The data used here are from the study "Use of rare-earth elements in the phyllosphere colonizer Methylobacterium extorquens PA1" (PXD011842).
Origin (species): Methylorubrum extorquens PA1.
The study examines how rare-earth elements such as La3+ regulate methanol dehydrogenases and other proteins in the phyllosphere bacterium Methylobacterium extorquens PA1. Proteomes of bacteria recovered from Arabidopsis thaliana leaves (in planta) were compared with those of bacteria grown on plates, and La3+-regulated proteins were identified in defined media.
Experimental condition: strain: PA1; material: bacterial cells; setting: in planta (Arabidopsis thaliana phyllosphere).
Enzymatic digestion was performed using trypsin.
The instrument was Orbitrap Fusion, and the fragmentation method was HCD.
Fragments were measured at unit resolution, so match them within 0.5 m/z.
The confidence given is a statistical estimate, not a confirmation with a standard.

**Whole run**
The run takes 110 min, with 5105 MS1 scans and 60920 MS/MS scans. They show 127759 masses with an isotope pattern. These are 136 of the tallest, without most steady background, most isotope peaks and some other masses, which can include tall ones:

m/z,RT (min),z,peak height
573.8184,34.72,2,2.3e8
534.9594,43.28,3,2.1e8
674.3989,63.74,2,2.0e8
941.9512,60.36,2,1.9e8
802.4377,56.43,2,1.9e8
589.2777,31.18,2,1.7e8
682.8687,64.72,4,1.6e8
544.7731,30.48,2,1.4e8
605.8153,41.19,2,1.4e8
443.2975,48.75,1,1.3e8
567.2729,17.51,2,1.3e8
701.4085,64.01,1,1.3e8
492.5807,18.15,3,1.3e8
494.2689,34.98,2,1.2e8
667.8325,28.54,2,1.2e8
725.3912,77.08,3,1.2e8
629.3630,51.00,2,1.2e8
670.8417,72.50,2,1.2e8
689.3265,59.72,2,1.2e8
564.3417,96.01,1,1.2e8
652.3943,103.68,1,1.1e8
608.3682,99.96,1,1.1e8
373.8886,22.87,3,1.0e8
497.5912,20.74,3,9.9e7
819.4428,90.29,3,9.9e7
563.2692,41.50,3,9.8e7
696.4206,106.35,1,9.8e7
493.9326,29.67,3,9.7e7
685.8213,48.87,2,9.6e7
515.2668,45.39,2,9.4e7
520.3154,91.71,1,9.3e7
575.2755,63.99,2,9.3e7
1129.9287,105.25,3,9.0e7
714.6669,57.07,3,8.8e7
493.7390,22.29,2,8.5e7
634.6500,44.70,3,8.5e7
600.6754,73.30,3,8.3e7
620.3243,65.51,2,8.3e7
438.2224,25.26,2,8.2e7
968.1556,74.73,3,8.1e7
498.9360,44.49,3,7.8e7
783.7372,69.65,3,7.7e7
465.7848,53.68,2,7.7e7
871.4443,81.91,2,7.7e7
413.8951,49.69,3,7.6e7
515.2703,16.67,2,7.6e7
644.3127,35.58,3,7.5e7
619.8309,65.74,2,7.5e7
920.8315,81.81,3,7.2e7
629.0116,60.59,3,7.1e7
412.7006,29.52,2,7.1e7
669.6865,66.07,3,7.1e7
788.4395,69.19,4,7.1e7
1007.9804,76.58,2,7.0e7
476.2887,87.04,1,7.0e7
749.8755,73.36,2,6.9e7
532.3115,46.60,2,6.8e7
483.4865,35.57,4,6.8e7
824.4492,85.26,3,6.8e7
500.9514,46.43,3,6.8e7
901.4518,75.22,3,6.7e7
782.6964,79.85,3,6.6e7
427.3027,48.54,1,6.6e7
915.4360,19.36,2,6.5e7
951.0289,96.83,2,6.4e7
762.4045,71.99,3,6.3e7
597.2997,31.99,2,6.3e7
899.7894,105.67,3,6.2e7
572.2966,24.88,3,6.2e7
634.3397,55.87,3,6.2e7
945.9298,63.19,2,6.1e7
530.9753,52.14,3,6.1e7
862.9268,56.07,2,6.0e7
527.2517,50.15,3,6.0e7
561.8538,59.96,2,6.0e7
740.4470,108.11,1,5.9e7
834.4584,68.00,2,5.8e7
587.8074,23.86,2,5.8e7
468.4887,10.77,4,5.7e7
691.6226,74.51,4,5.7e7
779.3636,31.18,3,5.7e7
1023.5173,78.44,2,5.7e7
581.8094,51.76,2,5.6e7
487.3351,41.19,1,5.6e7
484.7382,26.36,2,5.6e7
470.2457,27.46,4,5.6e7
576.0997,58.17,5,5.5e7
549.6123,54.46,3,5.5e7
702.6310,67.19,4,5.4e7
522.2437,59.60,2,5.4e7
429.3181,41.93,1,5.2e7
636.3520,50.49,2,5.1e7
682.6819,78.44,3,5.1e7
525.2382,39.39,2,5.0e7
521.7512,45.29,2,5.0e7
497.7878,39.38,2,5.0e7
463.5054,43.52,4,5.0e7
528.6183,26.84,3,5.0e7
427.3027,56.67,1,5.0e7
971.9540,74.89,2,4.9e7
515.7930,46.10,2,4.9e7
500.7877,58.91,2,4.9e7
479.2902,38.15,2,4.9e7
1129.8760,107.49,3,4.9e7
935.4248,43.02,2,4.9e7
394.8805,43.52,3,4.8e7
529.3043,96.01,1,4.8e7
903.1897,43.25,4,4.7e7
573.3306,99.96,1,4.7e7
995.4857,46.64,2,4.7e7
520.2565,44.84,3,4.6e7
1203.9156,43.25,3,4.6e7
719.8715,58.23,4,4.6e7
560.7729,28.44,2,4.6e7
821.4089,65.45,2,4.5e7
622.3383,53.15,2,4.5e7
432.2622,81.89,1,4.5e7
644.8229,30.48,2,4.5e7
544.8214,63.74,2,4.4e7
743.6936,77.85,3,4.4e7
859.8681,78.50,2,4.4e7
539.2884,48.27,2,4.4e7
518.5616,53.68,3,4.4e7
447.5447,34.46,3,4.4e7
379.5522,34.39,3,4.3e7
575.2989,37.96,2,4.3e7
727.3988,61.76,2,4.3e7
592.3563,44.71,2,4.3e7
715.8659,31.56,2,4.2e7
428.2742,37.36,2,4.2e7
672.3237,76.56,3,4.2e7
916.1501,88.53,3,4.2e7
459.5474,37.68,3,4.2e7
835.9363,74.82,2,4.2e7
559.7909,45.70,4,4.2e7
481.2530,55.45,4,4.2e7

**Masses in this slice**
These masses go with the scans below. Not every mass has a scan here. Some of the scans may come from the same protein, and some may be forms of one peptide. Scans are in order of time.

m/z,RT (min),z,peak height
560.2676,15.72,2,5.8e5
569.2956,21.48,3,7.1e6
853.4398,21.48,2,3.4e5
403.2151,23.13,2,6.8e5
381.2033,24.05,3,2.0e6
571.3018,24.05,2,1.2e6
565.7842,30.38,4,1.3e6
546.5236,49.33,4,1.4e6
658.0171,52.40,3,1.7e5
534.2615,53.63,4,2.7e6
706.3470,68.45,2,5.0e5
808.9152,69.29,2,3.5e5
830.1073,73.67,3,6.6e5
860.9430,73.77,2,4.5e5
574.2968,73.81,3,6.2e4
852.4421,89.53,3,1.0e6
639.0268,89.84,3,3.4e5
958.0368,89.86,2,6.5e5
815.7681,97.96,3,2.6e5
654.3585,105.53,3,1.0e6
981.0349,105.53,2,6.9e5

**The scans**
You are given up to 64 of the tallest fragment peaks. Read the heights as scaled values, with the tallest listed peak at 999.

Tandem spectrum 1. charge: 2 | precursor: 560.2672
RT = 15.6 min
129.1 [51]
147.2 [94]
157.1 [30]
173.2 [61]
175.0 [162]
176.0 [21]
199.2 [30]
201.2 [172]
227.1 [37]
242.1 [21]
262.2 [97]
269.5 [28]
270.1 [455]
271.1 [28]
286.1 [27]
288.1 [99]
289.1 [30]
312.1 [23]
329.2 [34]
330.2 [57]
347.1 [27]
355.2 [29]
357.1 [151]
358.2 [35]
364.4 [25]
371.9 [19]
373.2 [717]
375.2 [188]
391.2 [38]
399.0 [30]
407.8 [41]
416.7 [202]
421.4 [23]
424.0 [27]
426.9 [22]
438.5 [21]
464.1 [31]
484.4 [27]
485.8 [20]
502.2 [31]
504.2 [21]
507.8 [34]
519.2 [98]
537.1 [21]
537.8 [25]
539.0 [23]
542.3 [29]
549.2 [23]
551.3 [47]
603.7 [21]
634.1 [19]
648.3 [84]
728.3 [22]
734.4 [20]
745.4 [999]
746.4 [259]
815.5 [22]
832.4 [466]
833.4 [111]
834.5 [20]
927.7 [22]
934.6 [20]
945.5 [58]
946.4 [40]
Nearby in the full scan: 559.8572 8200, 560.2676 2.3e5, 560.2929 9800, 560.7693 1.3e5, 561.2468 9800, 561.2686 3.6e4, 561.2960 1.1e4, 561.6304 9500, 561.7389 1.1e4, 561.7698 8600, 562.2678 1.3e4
Proposed peptides:
1. SSLSPEQESR - confident, 99%
Source protein: Membrane protein of uknown function UCP014873 (TK0001_4944, A0A2N9AW09, Methylorubrum extorquens)
Ions assigned: y6 745.4, y6²⁺ or y3-H2O 373.2, y7 832.4, b3-H2O 270.1, y6 M+1 746.4, y7²⁺ 416.7, b4 375.2, b2 or y1 175.0, b4-H2O 357.1, y7 M+1 833.4, b3 288.1, y4 519.2, y2 262.2, a2 147.2, y5 648.3, y3 391.2

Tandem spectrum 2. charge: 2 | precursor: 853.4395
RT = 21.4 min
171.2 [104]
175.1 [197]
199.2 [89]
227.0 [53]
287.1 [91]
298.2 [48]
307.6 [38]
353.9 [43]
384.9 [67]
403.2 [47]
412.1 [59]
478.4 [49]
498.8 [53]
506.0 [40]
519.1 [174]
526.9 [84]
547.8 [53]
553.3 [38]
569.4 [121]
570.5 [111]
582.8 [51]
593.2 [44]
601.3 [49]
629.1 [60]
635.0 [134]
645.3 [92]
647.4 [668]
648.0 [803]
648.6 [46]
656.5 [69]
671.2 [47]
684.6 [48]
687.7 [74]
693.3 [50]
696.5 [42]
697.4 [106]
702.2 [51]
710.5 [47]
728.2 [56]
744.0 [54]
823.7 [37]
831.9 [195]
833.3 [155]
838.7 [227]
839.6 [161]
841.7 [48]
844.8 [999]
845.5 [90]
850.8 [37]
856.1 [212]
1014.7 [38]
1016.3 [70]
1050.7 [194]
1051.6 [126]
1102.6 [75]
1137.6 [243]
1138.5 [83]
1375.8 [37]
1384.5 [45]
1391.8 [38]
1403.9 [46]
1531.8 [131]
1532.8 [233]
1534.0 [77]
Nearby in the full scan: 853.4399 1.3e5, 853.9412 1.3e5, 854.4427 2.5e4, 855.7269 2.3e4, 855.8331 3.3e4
Proposed peptides:
1. VVVDRSPSSSSTTVER - confident, 99%
Source protein: Secreted protein (KEC54_17130, A0AAX3WBC0, Methylorubrum extorquens)
Ions assigned: p-H2O²⁺ 844.8, y12²⁺ 647.4, y11 1137.6, y1 175.1, y10 1050.7, b15 1531.8, y10 M+1 1051.6, b5 569.4, a2 171.2, y2-NH3 287.1, b2 199.2, y11 M+1 1138.5, b6 656.5, b3 298.2, y3 403.2, y13-NH3 1391.8, b10 1014.7

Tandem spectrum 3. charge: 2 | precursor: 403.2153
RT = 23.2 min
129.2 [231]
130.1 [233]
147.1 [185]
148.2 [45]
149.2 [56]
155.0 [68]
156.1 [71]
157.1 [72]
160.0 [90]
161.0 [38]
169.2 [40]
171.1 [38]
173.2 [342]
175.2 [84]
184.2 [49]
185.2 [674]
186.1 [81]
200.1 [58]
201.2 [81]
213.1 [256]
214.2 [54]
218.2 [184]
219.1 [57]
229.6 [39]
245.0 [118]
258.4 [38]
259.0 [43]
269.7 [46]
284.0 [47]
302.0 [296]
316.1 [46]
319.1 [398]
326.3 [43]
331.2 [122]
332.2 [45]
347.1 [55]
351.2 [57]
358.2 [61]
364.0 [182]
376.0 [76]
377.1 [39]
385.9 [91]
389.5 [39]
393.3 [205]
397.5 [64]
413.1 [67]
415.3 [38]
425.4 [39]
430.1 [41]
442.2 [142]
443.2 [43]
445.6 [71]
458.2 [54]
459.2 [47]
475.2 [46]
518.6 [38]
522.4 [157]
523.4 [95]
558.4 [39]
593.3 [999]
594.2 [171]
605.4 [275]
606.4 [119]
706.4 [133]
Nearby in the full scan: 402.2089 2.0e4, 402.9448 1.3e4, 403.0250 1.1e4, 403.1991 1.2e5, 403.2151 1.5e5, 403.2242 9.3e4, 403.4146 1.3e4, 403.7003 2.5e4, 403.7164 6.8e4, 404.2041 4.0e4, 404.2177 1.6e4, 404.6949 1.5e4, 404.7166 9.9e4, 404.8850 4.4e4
Proposed peptides:
1. VLAEMSR - leaning, 80%
Source protein: Membrane protein of uknown function UCP014873 (TK0001_4944, A0A2N9AW09, Methylorubrum extorquens), if the peptide is right
Ions assigned: y5 593.3, a2 185.2, b2 213.1, y3 393.3, y5 M+1 594.2, y4 522.4, y6 706.4, y1 175.2

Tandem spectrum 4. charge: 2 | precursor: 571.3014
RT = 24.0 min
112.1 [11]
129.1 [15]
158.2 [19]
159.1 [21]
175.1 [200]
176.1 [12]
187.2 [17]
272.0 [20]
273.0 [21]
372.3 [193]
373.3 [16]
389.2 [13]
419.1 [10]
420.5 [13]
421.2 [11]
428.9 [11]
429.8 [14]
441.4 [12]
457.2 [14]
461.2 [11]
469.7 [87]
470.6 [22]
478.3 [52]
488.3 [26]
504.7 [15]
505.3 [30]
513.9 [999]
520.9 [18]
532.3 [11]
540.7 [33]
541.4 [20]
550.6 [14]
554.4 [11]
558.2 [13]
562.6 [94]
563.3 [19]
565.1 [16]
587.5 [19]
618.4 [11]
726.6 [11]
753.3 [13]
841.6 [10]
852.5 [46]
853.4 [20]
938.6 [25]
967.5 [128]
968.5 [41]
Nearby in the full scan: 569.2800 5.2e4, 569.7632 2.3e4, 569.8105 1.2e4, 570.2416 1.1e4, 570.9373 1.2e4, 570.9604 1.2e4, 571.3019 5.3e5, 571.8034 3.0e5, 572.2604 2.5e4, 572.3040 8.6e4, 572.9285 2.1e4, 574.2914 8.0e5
Proposed peptides:
1. DAPDRVVVDR - confident, 99%
Source protein: Secreted protein (KEC54_17130, A0AAX3WBC0, Methylorubrum extorquens)
Ions assigned: y9²⁺ 513.9, y1 175.1, y6²⁺ or y3-NH3 372.3, b9 967.5, p-H2O²⁺ 562.6, y8-H2O²⁺ or y8-NH3²⁺ 469.7, y8²⁺ 478.3, b8 852.5, b9 M+1 968.5, y4 488.3, y8-NH3 938.6, y2-NH3 273.0, a2 159.1, b8 M+1 853.4, y2-H2O 272.0

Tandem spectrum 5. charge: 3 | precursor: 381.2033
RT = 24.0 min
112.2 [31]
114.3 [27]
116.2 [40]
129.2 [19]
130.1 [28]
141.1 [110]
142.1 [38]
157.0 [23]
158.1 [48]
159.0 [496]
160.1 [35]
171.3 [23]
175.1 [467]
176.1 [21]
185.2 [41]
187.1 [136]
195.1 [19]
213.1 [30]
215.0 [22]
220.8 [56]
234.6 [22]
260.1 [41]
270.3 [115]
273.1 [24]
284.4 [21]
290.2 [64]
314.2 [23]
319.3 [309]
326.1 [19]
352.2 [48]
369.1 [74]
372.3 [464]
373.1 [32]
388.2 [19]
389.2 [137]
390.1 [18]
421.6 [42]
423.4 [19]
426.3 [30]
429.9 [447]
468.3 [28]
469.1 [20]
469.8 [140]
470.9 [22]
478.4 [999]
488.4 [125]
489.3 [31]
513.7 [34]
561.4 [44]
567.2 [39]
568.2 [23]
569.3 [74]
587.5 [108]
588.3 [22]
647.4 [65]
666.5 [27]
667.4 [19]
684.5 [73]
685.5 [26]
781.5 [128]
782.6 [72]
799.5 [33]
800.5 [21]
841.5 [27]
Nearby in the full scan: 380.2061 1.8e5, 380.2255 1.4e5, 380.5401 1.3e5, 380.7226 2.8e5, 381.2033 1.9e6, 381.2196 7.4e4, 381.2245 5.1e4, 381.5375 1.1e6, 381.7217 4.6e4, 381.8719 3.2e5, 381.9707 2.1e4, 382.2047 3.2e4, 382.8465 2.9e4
The same neutral mass as scan 4, in a different charge state and at about the same time. The peaks in common include scan 4's y1, y4 and y8²⁺.
Proposed peptides:
1. DAPDRVVVDR - confident, 99%
Source protein: Secreted protein (KEC54_17130, A0AAX3WBC0, Methylorubrum extorquens)
Ions assigned: y8²⁺ 478.4, a2 159.0, y1 175.1, y6²⁺ 372.3, y7²⁺ 429.9, y8³⁺ or b6-NH3²⁺ 319.3, y3 389.2, b2 187.1, y4 488.4, y5 587.5, y2 290.2, y4 M+1 489.3, y5 M+1 588.3, y3 M+1 390.1

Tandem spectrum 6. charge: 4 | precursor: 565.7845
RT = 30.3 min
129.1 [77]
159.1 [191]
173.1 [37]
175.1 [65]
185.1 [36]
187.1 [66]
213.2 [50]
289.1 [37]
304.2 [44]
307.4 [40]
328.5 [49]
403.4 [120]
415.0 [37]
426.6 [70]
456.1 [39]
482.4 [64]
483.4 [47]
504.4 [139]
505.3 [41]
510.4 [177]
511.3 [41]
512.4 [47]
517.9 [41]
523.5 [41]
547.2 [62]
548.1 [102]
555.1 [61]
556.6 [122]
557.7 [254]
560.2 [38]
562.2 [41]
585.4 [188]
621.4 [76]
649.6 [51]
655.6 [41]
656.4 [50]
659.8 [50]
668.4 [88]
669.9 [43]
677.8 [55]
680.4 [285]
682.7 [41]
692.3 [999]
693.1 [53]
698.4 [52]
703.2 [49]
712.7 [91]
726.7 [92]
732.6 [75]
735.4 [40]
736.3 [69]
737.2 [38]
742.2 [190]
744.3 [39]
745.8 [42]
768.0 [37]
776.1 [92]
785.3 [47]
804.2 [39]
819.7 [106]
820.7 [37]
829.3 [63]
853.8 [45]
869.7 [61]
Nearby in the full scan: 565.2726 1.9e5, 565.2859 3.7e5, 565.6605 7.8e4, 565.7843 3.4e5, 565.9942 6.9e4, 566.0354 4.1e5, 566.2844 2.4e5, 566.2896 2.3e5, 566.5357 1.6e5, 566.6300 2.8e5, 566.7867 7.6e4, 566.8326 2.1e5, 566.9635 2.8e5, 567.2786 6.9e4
Proposed peptides:
1. DAPDRVVVDRSPSSSSTTVER - confident, 99%
Source protein: Secreted protein (KEC54_17130, A0AAX3WBC0, Methylorubrum extorquens)
Ions assigned: y6 or y19³⁺ 692.3, a2 159.1, y4 504.4, y3 403.4, b16-H2O²⁺ 819.7, b15-H2O²⁺ 776.1, b2 187.1, y1 175.1, y2 304.2, y4 M+1 505.3, b7-H2O 735.4

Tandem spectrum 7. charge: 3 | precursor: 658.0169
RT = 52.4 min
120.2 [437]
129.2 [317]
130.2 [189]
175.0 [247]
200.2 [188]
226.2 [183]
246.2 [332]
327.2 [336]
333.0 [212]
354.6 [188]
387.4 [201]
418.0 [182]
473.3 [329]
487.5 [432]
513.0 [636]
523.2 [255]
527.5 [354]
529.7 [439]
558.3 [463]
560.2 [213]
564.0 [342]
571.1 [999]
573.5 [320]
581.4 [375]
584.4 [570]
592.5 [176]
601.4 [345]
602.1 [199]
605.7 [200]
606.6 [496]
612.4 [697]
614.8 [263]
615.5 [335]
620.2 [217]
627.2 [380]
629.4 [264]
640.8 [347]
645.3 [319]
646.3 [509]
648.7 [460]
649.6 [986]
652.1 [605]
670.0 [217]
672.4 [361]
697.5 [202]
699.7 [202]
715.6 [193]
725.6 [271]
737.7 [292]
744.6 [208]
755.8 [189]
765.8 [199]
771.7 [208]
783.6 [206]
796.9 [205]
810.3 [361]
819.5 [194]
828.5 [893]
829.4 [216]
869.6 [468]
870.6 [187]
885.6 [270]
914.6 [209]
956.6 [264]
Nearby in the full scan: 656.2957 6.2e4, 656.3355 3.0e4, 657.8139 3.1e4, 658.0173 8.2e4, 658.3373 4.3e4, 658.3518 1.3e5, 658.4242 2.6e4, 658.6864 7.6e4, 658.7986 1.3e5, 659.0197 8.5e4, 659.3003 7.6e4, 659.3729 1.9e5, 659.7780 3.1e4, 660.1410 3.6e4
Proposed peptides:
1. RGEVAVISGFQGVNPQTGR - confident, 99%
Source protein: Aspartokinase (ask, A0A2N9AWV4, Methylorubrum extorquens)
Ions assigned: y8 828.5, b6 612.4, p-H2O³⁺ 652.1, b9 869.6, y5 558.3, immonium F 120.2, y6 672.4, b12²⁺ 601.4, a1 129.2, b7 725.6, y9 956.6, y1 175.0, y8 M+1 829.4, y3 333.0, y7 771.7, a7 697.5, y15²⁺ 765.8, b9 M+1 870.6, b12-H2O²⁺ 592.5

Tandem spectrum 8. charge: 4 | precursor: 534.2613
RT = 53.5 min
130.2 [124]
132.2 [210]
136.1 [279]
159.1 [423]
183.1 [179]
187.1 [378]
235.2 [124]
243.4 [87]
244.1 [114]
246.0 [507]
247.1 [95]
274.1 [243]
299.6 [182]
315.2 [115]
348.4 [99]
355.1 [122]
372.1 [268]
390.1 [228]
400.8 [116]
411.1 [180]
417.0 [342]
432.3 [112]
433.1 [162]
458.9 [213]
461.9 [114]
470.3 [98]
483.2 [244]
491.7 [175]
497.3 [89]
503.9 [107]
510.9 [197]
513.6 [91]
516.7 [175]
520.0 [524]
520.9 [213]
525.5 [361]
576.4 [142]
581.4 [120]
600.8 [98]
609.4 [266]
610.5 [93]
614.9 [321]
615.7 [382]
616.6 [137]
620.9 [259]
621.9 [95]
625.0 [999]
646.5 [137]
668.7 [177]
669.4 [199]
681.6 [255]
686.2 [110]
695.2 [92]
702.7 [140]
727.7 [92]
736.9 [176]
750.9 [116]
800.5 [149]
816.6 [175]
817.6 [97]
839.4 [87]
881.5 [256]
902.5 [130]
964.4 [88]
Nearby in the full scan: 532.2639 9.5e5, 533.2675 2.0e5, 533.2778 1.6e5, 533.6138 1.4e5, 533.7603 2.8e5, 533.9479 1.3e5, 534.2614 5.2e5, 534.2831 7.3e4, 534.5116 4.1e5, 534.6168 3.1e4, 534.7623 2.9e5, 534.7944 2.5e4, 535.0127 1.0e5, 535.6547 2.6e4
Proposed peptides:
1. SWQGWQIPIHTSDAHGSAR - confident, 99%
Source protein: Aspartokinase (ask, A0A2N9AWV4, Methylorubrum extorquens)
Ions assigned: y12²⁺ 625.0, y10²⁺ 520.0, y2 246.0, immonium W 159.1, y12³⁺ 417.0, y4-H2O 372.1, b2 274.1, y4 390.1, y6²⁺ 299.6, y11²⁺ 576.4, y8²⁺ 400.8, y7-H2O 695.2

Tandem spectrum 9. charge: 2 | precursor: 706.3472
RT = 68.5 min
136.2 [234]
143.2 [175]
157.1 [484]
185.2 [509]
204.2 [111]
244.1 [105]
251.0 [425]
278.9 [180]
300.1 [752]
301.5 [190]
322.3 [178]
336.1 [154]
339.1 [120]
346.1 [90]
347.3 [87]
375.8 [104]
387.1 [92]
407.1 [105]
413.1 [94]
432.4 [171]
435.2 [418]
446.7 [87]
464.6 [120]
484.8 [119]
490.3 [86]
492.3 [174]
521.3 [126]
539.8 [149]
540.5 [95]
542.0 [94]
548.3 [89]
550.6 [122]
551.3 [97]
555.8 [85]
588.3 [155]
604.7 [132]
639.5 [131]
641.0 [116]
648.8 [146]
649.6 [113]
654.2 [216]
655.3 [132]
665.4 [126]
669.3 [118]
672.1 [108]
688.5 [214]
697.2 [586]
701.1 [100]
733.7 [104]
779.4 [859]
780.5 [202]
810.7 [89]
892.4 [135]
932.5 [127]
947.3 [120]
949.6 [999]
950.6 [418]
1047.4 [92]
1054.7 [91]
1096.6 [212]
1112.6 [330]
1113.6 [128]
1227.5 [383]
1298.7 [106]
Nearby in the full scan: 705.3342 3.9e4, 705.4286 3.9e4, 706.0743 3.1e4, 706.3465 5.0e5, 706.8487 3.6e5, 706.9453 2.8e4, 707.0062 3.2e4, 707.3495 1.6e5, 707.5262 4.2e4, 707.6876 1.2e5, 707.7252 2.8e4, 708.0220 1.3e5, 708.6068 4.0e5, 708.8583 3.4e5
Proposed peptides:
1. LADYGINDDFIR - confident, 99%
Source protein: Membrane protein of uknown function UCP014873 (TK0001_4944, A0A2N9AW09, Methylorubrum extorquens)
Ions assigned: y8 949.6, y6 779.4, b3 300.1, p-H2O²⁺ 697.2, b2 185.2, a2 or y1-H2O 157.1, y3 435.2, y8 M+1 950.6, y10 1227.5, y9 1112.6, immonium Y 136.2, y6 M+1 780.5, a5 492.3, y7 892.4, y9 M+1 1113.6, y8-NH3 932.5, y5 665.4, y11 1298.7, y7²⁺ 446.7

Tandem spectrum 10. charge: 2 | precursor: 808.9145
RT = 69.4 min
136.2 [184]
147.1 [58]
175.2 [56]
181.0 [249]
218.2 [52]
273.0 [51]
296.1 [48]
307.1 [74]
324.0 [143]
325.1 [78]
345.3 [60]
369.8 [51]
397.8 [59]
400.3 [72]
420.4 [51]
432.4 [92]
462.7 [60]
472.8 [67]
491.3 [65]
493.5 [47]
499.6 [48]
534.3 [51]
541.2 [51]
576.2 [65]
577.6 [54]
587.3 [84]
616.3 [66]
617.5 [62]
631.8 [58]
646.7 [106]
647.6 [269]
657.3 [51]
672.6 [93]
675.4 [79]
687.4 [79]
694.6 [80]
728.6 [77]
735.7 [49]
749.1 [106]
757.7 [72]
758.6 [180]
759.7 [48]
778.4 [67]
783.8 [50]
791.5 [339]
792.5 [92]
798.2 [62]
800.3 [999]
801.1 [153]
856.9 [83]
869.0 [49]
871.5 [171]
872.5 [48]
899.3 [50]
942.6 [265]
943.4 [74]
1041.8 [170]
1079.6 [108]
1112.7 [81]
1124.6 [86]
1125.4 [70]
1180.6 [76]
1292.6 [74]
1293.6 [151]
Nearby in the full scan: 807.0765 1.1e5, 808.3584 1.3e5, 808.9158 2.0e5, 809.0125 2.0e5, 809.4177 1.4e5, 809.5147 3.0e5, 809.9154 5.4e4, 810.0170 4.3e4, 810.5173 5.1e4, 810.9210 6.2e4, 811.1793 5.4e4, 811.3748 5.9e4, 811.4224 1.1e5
Proposed peptides:
1. GGSDTSAVAIAAAIGAER - confident, 99%
Source protein: Aspartokinase (ask, A0A2N9AWV4, Methylorubrum extorquens)
Ions assigned: p-H2O²⁺ 800.3, a8 647.6, y10 942.6, y8 758.6, y9 871.5, y11 1041.8, y4 432.4, y12 1112.7, y7 687.4, b8 675.4, y10 M+1 943.4, b5-H2O 400.3, y6 616.3, b7 576.2, y1 175.2, b8-H2O 657.3, y8 M+1 759.7, y9 M+1 872.5

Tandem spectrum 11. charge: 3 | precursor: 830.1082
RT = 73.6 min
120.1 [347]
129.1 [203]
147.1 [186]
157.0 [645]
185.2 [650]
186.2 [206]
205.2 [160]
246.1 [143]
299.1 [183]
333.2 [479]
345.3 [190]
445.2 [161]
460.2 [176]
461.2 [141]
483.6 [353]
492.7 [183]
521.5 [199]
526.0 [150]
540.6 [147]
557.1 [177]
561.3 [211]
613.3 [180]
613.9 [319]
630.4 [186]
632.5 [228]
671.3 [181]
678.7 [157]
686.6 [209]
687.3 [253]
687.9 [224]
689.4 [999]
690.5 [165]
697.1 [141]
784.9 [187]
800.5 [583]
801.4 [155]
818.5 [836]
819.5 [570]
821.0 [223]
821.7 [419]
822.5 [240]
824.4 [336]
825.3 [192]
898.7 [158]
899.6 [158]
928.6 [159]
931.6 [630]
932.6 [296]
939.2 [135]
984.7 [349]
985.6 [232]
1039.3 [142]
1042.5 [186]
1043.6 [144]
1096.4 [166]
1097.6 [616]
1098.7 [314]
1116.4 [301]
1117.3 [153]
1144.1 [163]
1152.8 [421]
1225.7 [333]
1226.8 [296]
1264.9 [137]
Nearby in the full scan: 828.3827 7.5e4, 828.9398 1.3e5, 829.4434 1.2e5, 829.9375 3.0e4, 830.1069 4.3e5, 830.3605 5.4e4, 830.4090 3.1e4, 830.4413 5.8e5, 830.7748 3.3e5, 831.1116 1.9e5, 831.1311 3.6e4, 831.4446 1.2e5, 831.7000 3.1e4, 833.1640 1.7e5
Proposed peptides:
1. AILDAQRDTIQFGQIEGATDVVK - confident, 99%
Source protein: Aspartokinase (ask, A0A2N9AWV4, Methylorubrum extorquens)
Ions assigned: y7 689.4, y8 818.5, b2 185.2, y9 931.6, b10 1097.6, y8 M+1 819.5, y21²⁺ 1152.8, b9 984.7, immonium F 120.1, p-H2O³⁺ 824.4, b11 1225.7, b10 M+1 1098.7, y9 M+1 932.6, b11 M+1 1226.8, b9 M+1 985.6, y6 632.5, y5 561.3, y1-H2O 129.1, y3 345.3, y1 147.1, b9²⁺ 492.7, b11²⁺ 613.3, y4 460.2, y20²⁺ 1096.4, y7 M+1 690.5, y2 246.1, y17²⁺ 939.2

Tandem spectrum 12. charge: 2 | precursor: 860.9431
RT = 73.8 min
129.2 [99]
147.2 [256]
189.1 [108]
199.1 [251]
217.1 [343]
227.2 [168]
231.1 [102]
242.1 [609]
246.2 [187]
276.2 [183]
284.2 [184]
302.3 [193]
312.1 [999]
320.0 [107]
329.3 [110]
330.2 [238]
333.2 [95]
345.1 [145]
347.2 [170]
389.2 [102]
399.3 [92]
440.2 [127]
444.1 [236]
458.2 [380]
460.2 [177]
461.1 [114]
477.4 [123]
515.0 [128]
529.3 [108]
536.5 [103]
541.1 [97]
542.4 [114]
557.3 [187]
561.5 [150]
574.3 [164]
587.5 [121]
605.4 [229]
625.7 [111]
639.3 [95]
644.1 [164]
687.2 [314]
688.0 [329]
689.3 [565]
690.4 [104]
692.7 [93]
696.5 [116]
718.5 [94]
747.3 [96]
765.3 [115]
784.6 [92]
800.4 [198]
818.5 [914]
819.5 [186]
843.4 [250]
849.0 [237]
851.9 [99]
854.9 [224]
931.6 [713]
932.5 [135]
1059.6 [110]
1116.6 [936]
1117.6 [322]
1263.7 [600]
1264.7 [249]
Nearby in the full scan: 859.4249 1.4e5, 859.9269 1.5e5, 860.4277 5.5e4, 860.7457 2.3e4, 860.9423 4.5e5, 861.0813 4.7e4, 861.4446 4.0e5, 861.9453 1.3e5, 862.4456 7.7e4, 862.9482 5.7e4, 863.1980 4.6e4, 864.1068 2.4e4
Compared with scan 11, the neutral mass is about 767.43 Da lighter. Shared peaks include scan 11's y1, y2, y4, y5, y7, y8 and y9. Moved by the same mass: that scan's b9 to 217.1 (b2 here), b10 to 330.2 (b3 here), b11 to 458.2 (b4 here).
Proposed peptides:
1. DTIQFGQIEGATDVVK - confident, 99%
Source protein: Aspartokinase (ask, A0A2N9AWV4, Methylorubrum extorquens)
Ions assigned: b3-H2O 312.1, y11 1116.6, y8 818.5, y9 931.6, y12 1263.7, y7 689.3, b4 458.2, b2 217.1, y11 M+1 1117.6, y1 147.2, b2-H2O 199.1, y12 M+1 1264.7, b3 330.2, b5 605.4, a3 302.3, y2 246.2, y8 M+1 819.5, y4 460.2, y5 561.5, y9 M+1 932.5, b4-H2O 440.2, y13²⁺ 696.5, y10 1059.6, a2 189.1, y7 M+1 690.4, y1-H2O 129.2, p-H2O²⁺ 851.9

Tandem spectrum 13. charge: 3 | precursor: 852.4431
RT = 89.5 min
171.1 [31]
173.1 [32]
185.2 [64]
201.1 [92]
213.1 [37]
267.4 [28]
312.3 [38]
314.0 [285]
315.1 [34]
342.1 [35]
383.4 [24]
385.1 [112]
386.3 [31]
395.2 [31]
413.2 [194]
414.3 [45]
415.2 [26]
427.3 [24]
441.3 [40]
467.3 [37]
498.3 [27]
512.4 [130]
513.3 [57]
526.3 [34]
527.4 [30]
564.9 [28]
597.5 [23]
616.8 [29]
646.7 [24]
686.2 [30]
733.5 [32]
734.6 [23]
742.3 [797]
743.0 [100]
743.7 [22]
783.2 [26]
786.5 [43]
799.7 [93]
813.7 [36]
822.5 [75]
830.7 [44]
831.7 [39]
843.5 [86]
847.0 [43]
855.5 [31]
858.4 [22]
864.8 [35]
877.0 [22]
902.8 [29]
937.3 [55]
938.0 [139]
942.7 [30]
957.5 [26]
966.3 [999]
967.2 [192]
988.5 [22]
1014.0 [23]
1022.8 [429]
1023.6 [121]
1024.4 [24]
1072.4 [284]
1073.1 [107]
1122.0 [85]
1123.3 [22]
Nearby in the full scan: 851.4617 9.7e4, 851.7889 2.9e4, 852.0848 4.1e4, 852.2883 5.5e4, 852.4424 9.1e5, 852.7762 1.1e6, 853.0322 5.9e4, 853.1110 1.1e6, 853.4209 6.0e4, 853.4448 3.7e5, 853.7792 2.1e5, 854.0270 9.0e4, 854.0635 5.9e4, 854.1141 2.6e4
Proposed peptides:
1. AELVVIGFEDPQEADRALNELAR - confident, 99%
Source protein: Membrane protein of uknown function UCP014873 (TK0001_4944, A0A2N9AW09, Methylorubrum extorquens)
Ions assigned: y17²⁺ 966.3, y13²⁺ 742.3, y18²⁺ 1022.8, b3 314.0, y19²⁺ 1072.4, b4 413.2, b5 512.4, y14²⁺ 799.7, b2 201.1, y20²⁺ 1122.0, b5 M+1 513.3, b4 M+1 414.3, y7 786.5, a2 173.1, b4-H2O 395.2, y8 942.7

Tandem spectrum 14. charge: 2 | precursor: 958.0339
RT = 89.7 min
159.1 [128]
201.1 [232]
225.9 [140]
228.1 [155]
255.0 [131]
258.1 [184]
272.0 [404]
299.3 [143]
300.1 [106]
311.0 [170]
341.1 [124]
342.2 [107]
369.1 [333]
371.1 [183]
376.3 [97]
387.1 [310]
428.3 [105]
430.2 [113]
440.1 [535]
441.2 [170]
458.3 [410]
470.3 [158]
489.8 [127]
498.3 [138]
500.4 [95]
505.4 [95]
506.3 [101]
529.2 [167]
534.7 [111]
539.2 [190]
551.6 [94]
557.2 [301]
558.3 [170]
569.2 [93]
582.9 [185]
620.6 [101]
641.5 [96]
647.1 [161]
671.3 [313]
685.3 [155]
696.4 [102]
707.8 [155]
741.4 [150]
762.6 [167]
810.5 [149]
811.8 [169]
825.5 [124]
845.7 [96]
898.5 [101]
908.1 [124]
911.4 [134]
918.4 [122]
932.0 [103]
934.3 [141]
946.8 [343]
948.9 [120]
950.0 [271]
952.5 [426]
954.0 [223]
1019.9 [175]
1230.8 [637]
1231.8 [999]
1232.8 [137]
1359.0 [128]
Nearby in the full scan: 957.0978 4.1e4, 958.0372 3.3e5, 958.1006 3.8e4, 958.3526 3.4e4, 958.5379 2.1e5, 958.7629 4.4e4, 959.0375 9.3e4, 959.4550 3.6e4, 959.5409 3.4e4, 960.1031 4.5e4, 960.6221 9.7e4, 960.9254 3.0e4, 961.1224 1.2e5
Proposed peptides:
1. SVAEAVQPNTSALFILVR - confident, 99%
Source protein: Membrane protein of uknown function UCP014873 (TK0001_4944, A0A2N9AW09, Methylorubrum extorquens)
Ions assigned: y11 1230.8, b5-H2O 440.1, b5 458.3, b4-H2O or y3-H2O 369.1, b4 or y3 387.1, b6 557.2, b6-H2O 539.2, b3 258.1, b5-H2O M+1 441.2, a6 529.2, b7 685.3, y12 1359.0, a2 159.1, y8 918.4, p-H2O²⁺ 948.9, a5 430.2, y4 500.4

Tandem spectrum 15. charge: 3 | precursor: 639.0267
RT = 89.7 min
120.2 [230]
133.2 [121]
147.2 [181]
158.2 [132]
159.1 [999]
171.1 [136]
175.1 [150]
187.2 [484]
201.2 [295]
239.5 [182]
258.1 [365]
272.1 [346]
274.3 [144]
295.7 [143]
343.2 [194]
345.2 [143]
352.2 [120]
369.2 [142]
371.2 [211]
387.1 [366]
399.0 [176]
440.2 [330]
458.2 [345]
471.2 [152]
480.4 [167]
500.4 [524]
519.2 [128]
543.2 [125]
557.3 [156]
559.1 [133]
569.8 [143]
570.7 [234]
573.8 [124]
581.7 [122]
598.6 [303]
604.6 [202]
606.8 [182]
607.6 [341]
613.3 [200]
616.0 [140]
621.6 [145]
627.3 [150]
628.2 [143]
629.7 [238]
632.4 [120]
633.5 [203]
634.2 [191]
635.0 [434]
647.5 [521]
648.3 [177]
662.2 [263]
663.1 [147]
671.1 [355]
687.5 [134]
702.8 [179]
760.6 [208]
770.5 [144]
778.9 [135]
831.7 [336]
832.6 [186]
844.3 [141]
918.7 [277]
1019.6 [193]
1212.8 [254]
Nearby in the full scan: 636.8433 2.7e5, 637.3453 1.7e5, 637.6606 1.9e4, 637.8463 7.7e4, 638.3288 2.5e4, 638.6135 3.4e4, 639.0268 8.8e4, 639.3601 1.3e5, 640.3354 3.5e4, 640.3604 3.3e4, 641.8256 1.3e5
Same neutral mass as scan 14, at another charge and at about the same time. The peaks in common include scan 14's b3, b5, b6, y4 and y8.
Proposed peptides:
1. SVAEAVQPNTSALFILVR - confident, 99%
Source protein: Membrane protein of uknown function UCP014873 (TK0001_4944, A0A2N9AW09, Methylorubrum extorquens)
Ions assigned: a2 159.1, y4 500.4, y5 647.5, b2 187.2, b13²⁺ 635.0, b4 or y3 387.1, b3 258.1, y12-H2O²⁺ 671.1, b5 458.2, y7 831.7, b5-H2O or b9-H2O²⁺ 440.2, y8 918.7, immonium F 120.2, y6 760.6, y9 1019.6, y7 M+1 832.6, y5 M+1 648.3, b6 557.3, y1 175.1, y2 274.3, b4-H2O or y3-H2O 369.2, y11²⁺ 616.0, y1-NH3 158.2, b11²⁺ 543.2

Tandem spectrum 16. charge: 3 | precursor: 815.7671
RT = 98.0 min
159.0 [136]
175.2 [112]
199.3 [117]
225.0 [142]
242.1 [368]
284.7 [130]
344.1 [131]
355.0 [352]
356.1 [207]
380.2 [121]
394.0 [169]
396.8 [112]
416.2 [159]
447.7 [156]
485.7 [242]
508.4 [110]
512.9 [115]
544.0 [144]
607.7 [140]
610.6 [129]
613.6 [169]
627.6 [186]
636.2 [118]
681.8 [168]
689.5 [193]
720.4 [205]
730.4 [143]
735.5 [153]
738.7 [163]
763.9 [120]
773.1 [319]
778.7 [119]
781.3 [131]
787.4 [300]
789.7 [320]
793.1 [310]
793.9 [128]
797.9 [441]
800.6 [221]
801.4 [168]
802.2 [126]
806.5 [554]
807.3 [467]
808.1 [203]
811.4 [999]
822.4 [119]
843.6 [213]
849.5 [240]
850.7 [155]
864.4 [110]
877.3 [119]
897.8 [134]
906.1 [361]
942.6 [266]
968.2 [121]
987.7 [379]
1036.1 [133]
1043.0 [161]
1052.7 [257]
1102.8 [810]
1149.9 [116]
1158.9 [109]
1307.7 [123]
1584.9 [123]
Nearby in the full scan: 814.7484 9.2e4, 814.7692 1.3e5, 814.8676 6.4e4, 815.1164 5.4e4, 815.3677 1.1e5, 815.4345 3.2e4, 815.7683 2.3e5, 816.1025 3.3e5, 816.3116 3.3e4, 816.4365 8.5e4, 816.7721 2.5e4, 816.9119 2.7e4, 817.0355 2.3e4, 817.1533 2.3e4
Proposed peptides:
1. LQTEYLIDLEDAVVAIRSPDGK - fairly confident, 90%
Source protein: Membrane protein of uknown function UCP014873 (TK0001_4944, A0A2N9AW09, Methylorubrum extorquens)
Ions assigned: y20²⁺ 1102.8, y18²⁺ 987.7, b2 242.1, y17²⁺ 906.1, y15²⁺ 793.1, y9 942.6, y16²⁺ 849.5, y8 843.6, a6 720.4, y4 416.2, y14²⁺ or y20³⁺ 735.5, b6-H2O 730.4, y15 1584.9

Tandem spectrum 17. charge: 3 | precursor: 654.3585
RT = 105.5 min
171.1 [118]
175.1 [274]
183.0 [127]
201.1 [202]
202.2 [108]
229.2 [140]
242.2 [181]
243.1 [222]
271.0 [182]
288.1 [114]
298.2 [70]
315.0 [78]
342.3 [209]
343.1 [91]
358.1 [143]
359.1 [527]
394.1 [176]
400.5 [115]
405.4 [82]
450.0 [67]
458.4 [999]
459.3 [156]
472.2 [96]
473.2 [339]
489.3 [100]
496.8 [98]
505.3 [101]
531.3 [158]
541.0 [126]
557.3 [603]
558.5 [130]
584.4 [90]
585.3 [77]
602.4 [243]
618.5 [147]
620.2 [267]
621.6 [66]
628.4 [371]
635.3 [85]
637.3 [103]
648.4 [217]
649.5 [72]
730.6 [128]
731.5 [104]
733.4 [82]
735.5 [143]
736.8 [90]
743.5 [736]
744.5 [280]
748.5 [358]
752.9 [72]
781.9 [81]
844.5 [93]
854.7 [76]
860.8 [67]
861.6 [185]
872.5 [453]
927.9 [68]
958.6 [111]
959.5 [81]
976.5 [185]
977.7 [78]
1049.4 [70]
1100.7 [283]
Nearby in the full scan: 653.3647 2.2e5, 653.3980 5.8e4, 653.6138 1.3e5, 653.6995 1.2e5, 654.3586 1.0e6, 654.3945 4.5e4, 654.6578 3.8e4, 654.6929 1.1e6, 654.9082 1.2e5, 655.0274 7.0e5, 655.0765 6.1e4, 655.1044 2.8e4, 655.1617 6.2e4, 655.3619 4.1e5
Compared with scan 16, the neutral mass is about 484.23 Da lighter. Recurring here: scan 16's b2. Moved by the same mass, divided by the ion's charge: scan 16's y8 to 359.1 (y3 here), y9 to 458.4 (y4 here), y15 to 1100.7 (y10 here), y20²⁺ to 860.8 (y15²⁺ here).
Proposed peptides:
1. LQTEYLIDLEDAVVAIR - confident, 99%
Source protein: Membrane protein of uknown function UCP014873 (TK0001_4944, A0A2N9AW09, Methylorubrum extorquens)
Ions assigned: y4 458.4, y7 743.5, y5 557.3, y3 359.1, y8 872.5, y6 628.4, b6 748.5, y10 1100.7, y7 M+1 744.5, y1 175.1, p-H2O³⁺ 648.4, y3-NH3 342.3, b7 861.6, b8 976.5, b2 242.2, y4 M+1 459.3, y5 M+1 558.5, y2 288.1, b4 472.2, b7-NH3 844.5, b5 635.3, y6²⁺ 315.0, b13²⁺ 752.9, y15²⁺ 860.8

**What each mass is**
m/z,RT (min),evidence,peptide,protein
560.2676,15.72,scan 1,SSLSPEQESR,Membrane protein of uknown function UCP014873 (A0A2N9AW09)
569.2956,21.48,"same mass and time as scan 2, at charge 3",VVVDRSPSSSSTTVER,Secreted protein (A0AAX3WBC0)
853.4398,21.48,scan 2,VVVDRSPSSSSTTVER,Secreted protein (A0AAX3WBC0)
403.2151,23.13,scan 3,VLAEMSR (uncertain),"Membrane protein of uknown function UCP014873 (A0A2N9AW09), if the peptide is right"
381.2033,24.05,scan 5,DAPDRVVVDR,Secreted protein (A0AAX3WBC0)
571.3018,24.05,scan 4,DAPDRVVVDR,Secreted protein (A0AAX3WBC0)
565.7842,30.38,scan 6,DAPDRVVVDRSPSSSSTTVER,Secreted protein (A0AAX3WBC0)
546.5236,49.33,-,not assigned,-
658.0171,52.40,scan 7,RGEVAVISGFQGVNPQTGR,ask
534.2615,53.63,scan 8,SWQGWQIPIHTSDAHGSAR,ask
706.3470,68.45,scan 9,LADYGINDDFIR,Membrane protein of uknown function UCP014873 (A0A2N9AW09)
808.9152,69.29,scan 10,GGSDTSAVAIAAAIGAER,ask
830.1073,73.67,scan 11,AILDAQRDTIQFGQIEGATDVVK,ask
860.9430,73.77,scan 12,DTIQFGQIEGATDVVK,ask
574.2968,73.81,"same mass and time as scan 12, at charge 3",DTIQFGQIEGATDVVK,ask
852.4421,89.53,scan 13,AELVVIGFEDPQEADRALNELAR,Membrane protein of uknown function UCP014873 (A0A2N9AW09)
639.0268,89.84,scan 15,SVAEAVQPNTSALFILVR,Membrane protein of uknown function UCP014873 (A0A2N9AW09)
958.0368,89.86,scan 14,SVAEAVQPNTSALFILVR,Membrane protein of uknown function UCP014873 (A0A2N9AW09)
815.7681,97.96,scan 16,LQTEYLIDLEDAVVAIRSPDGK,Membrane protein of uknown function UCP014873 (A0A2N9AW09)
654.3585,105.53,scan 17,LQTEYLIDLEDAVVAIR,Membrane protein of uknown function UCP014873 (A0A2N9AW09)
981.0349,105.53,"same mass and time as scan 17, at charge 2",LQTEYLIDLEDAVVAIR,Membrane protein of uknown function UCP014873 (A0A2N9AW09)

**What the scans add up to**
- Scans 1, 9, 13, 14, 15, 16 and 17: 6 peptides of Membrane protein of uknown function UCP014873 (TK0001_4944, A0A2N9AW09, Methylorubrum extorquens). These scans cover residues 9-53, 109-138 and 159-168 of its 209 residues. Scan 3 may belong here too.
- Scans 2, 4, 5 and 6: 3 peptides of Secreted protein (KEC54_17130, A0AAX3WBC0, Methylorubrum extorquens). These scans cover residues 30-50 of its 80 residues.
- Scans 7, 8, 10, 11 and 12: 5 peptides of Aspartokinase (ask, A0A2N9AWV4, Methylorubrum extorquens). These scans cover residues 94-112, 127-145, 152-169 and 325-347 of its 411 residues.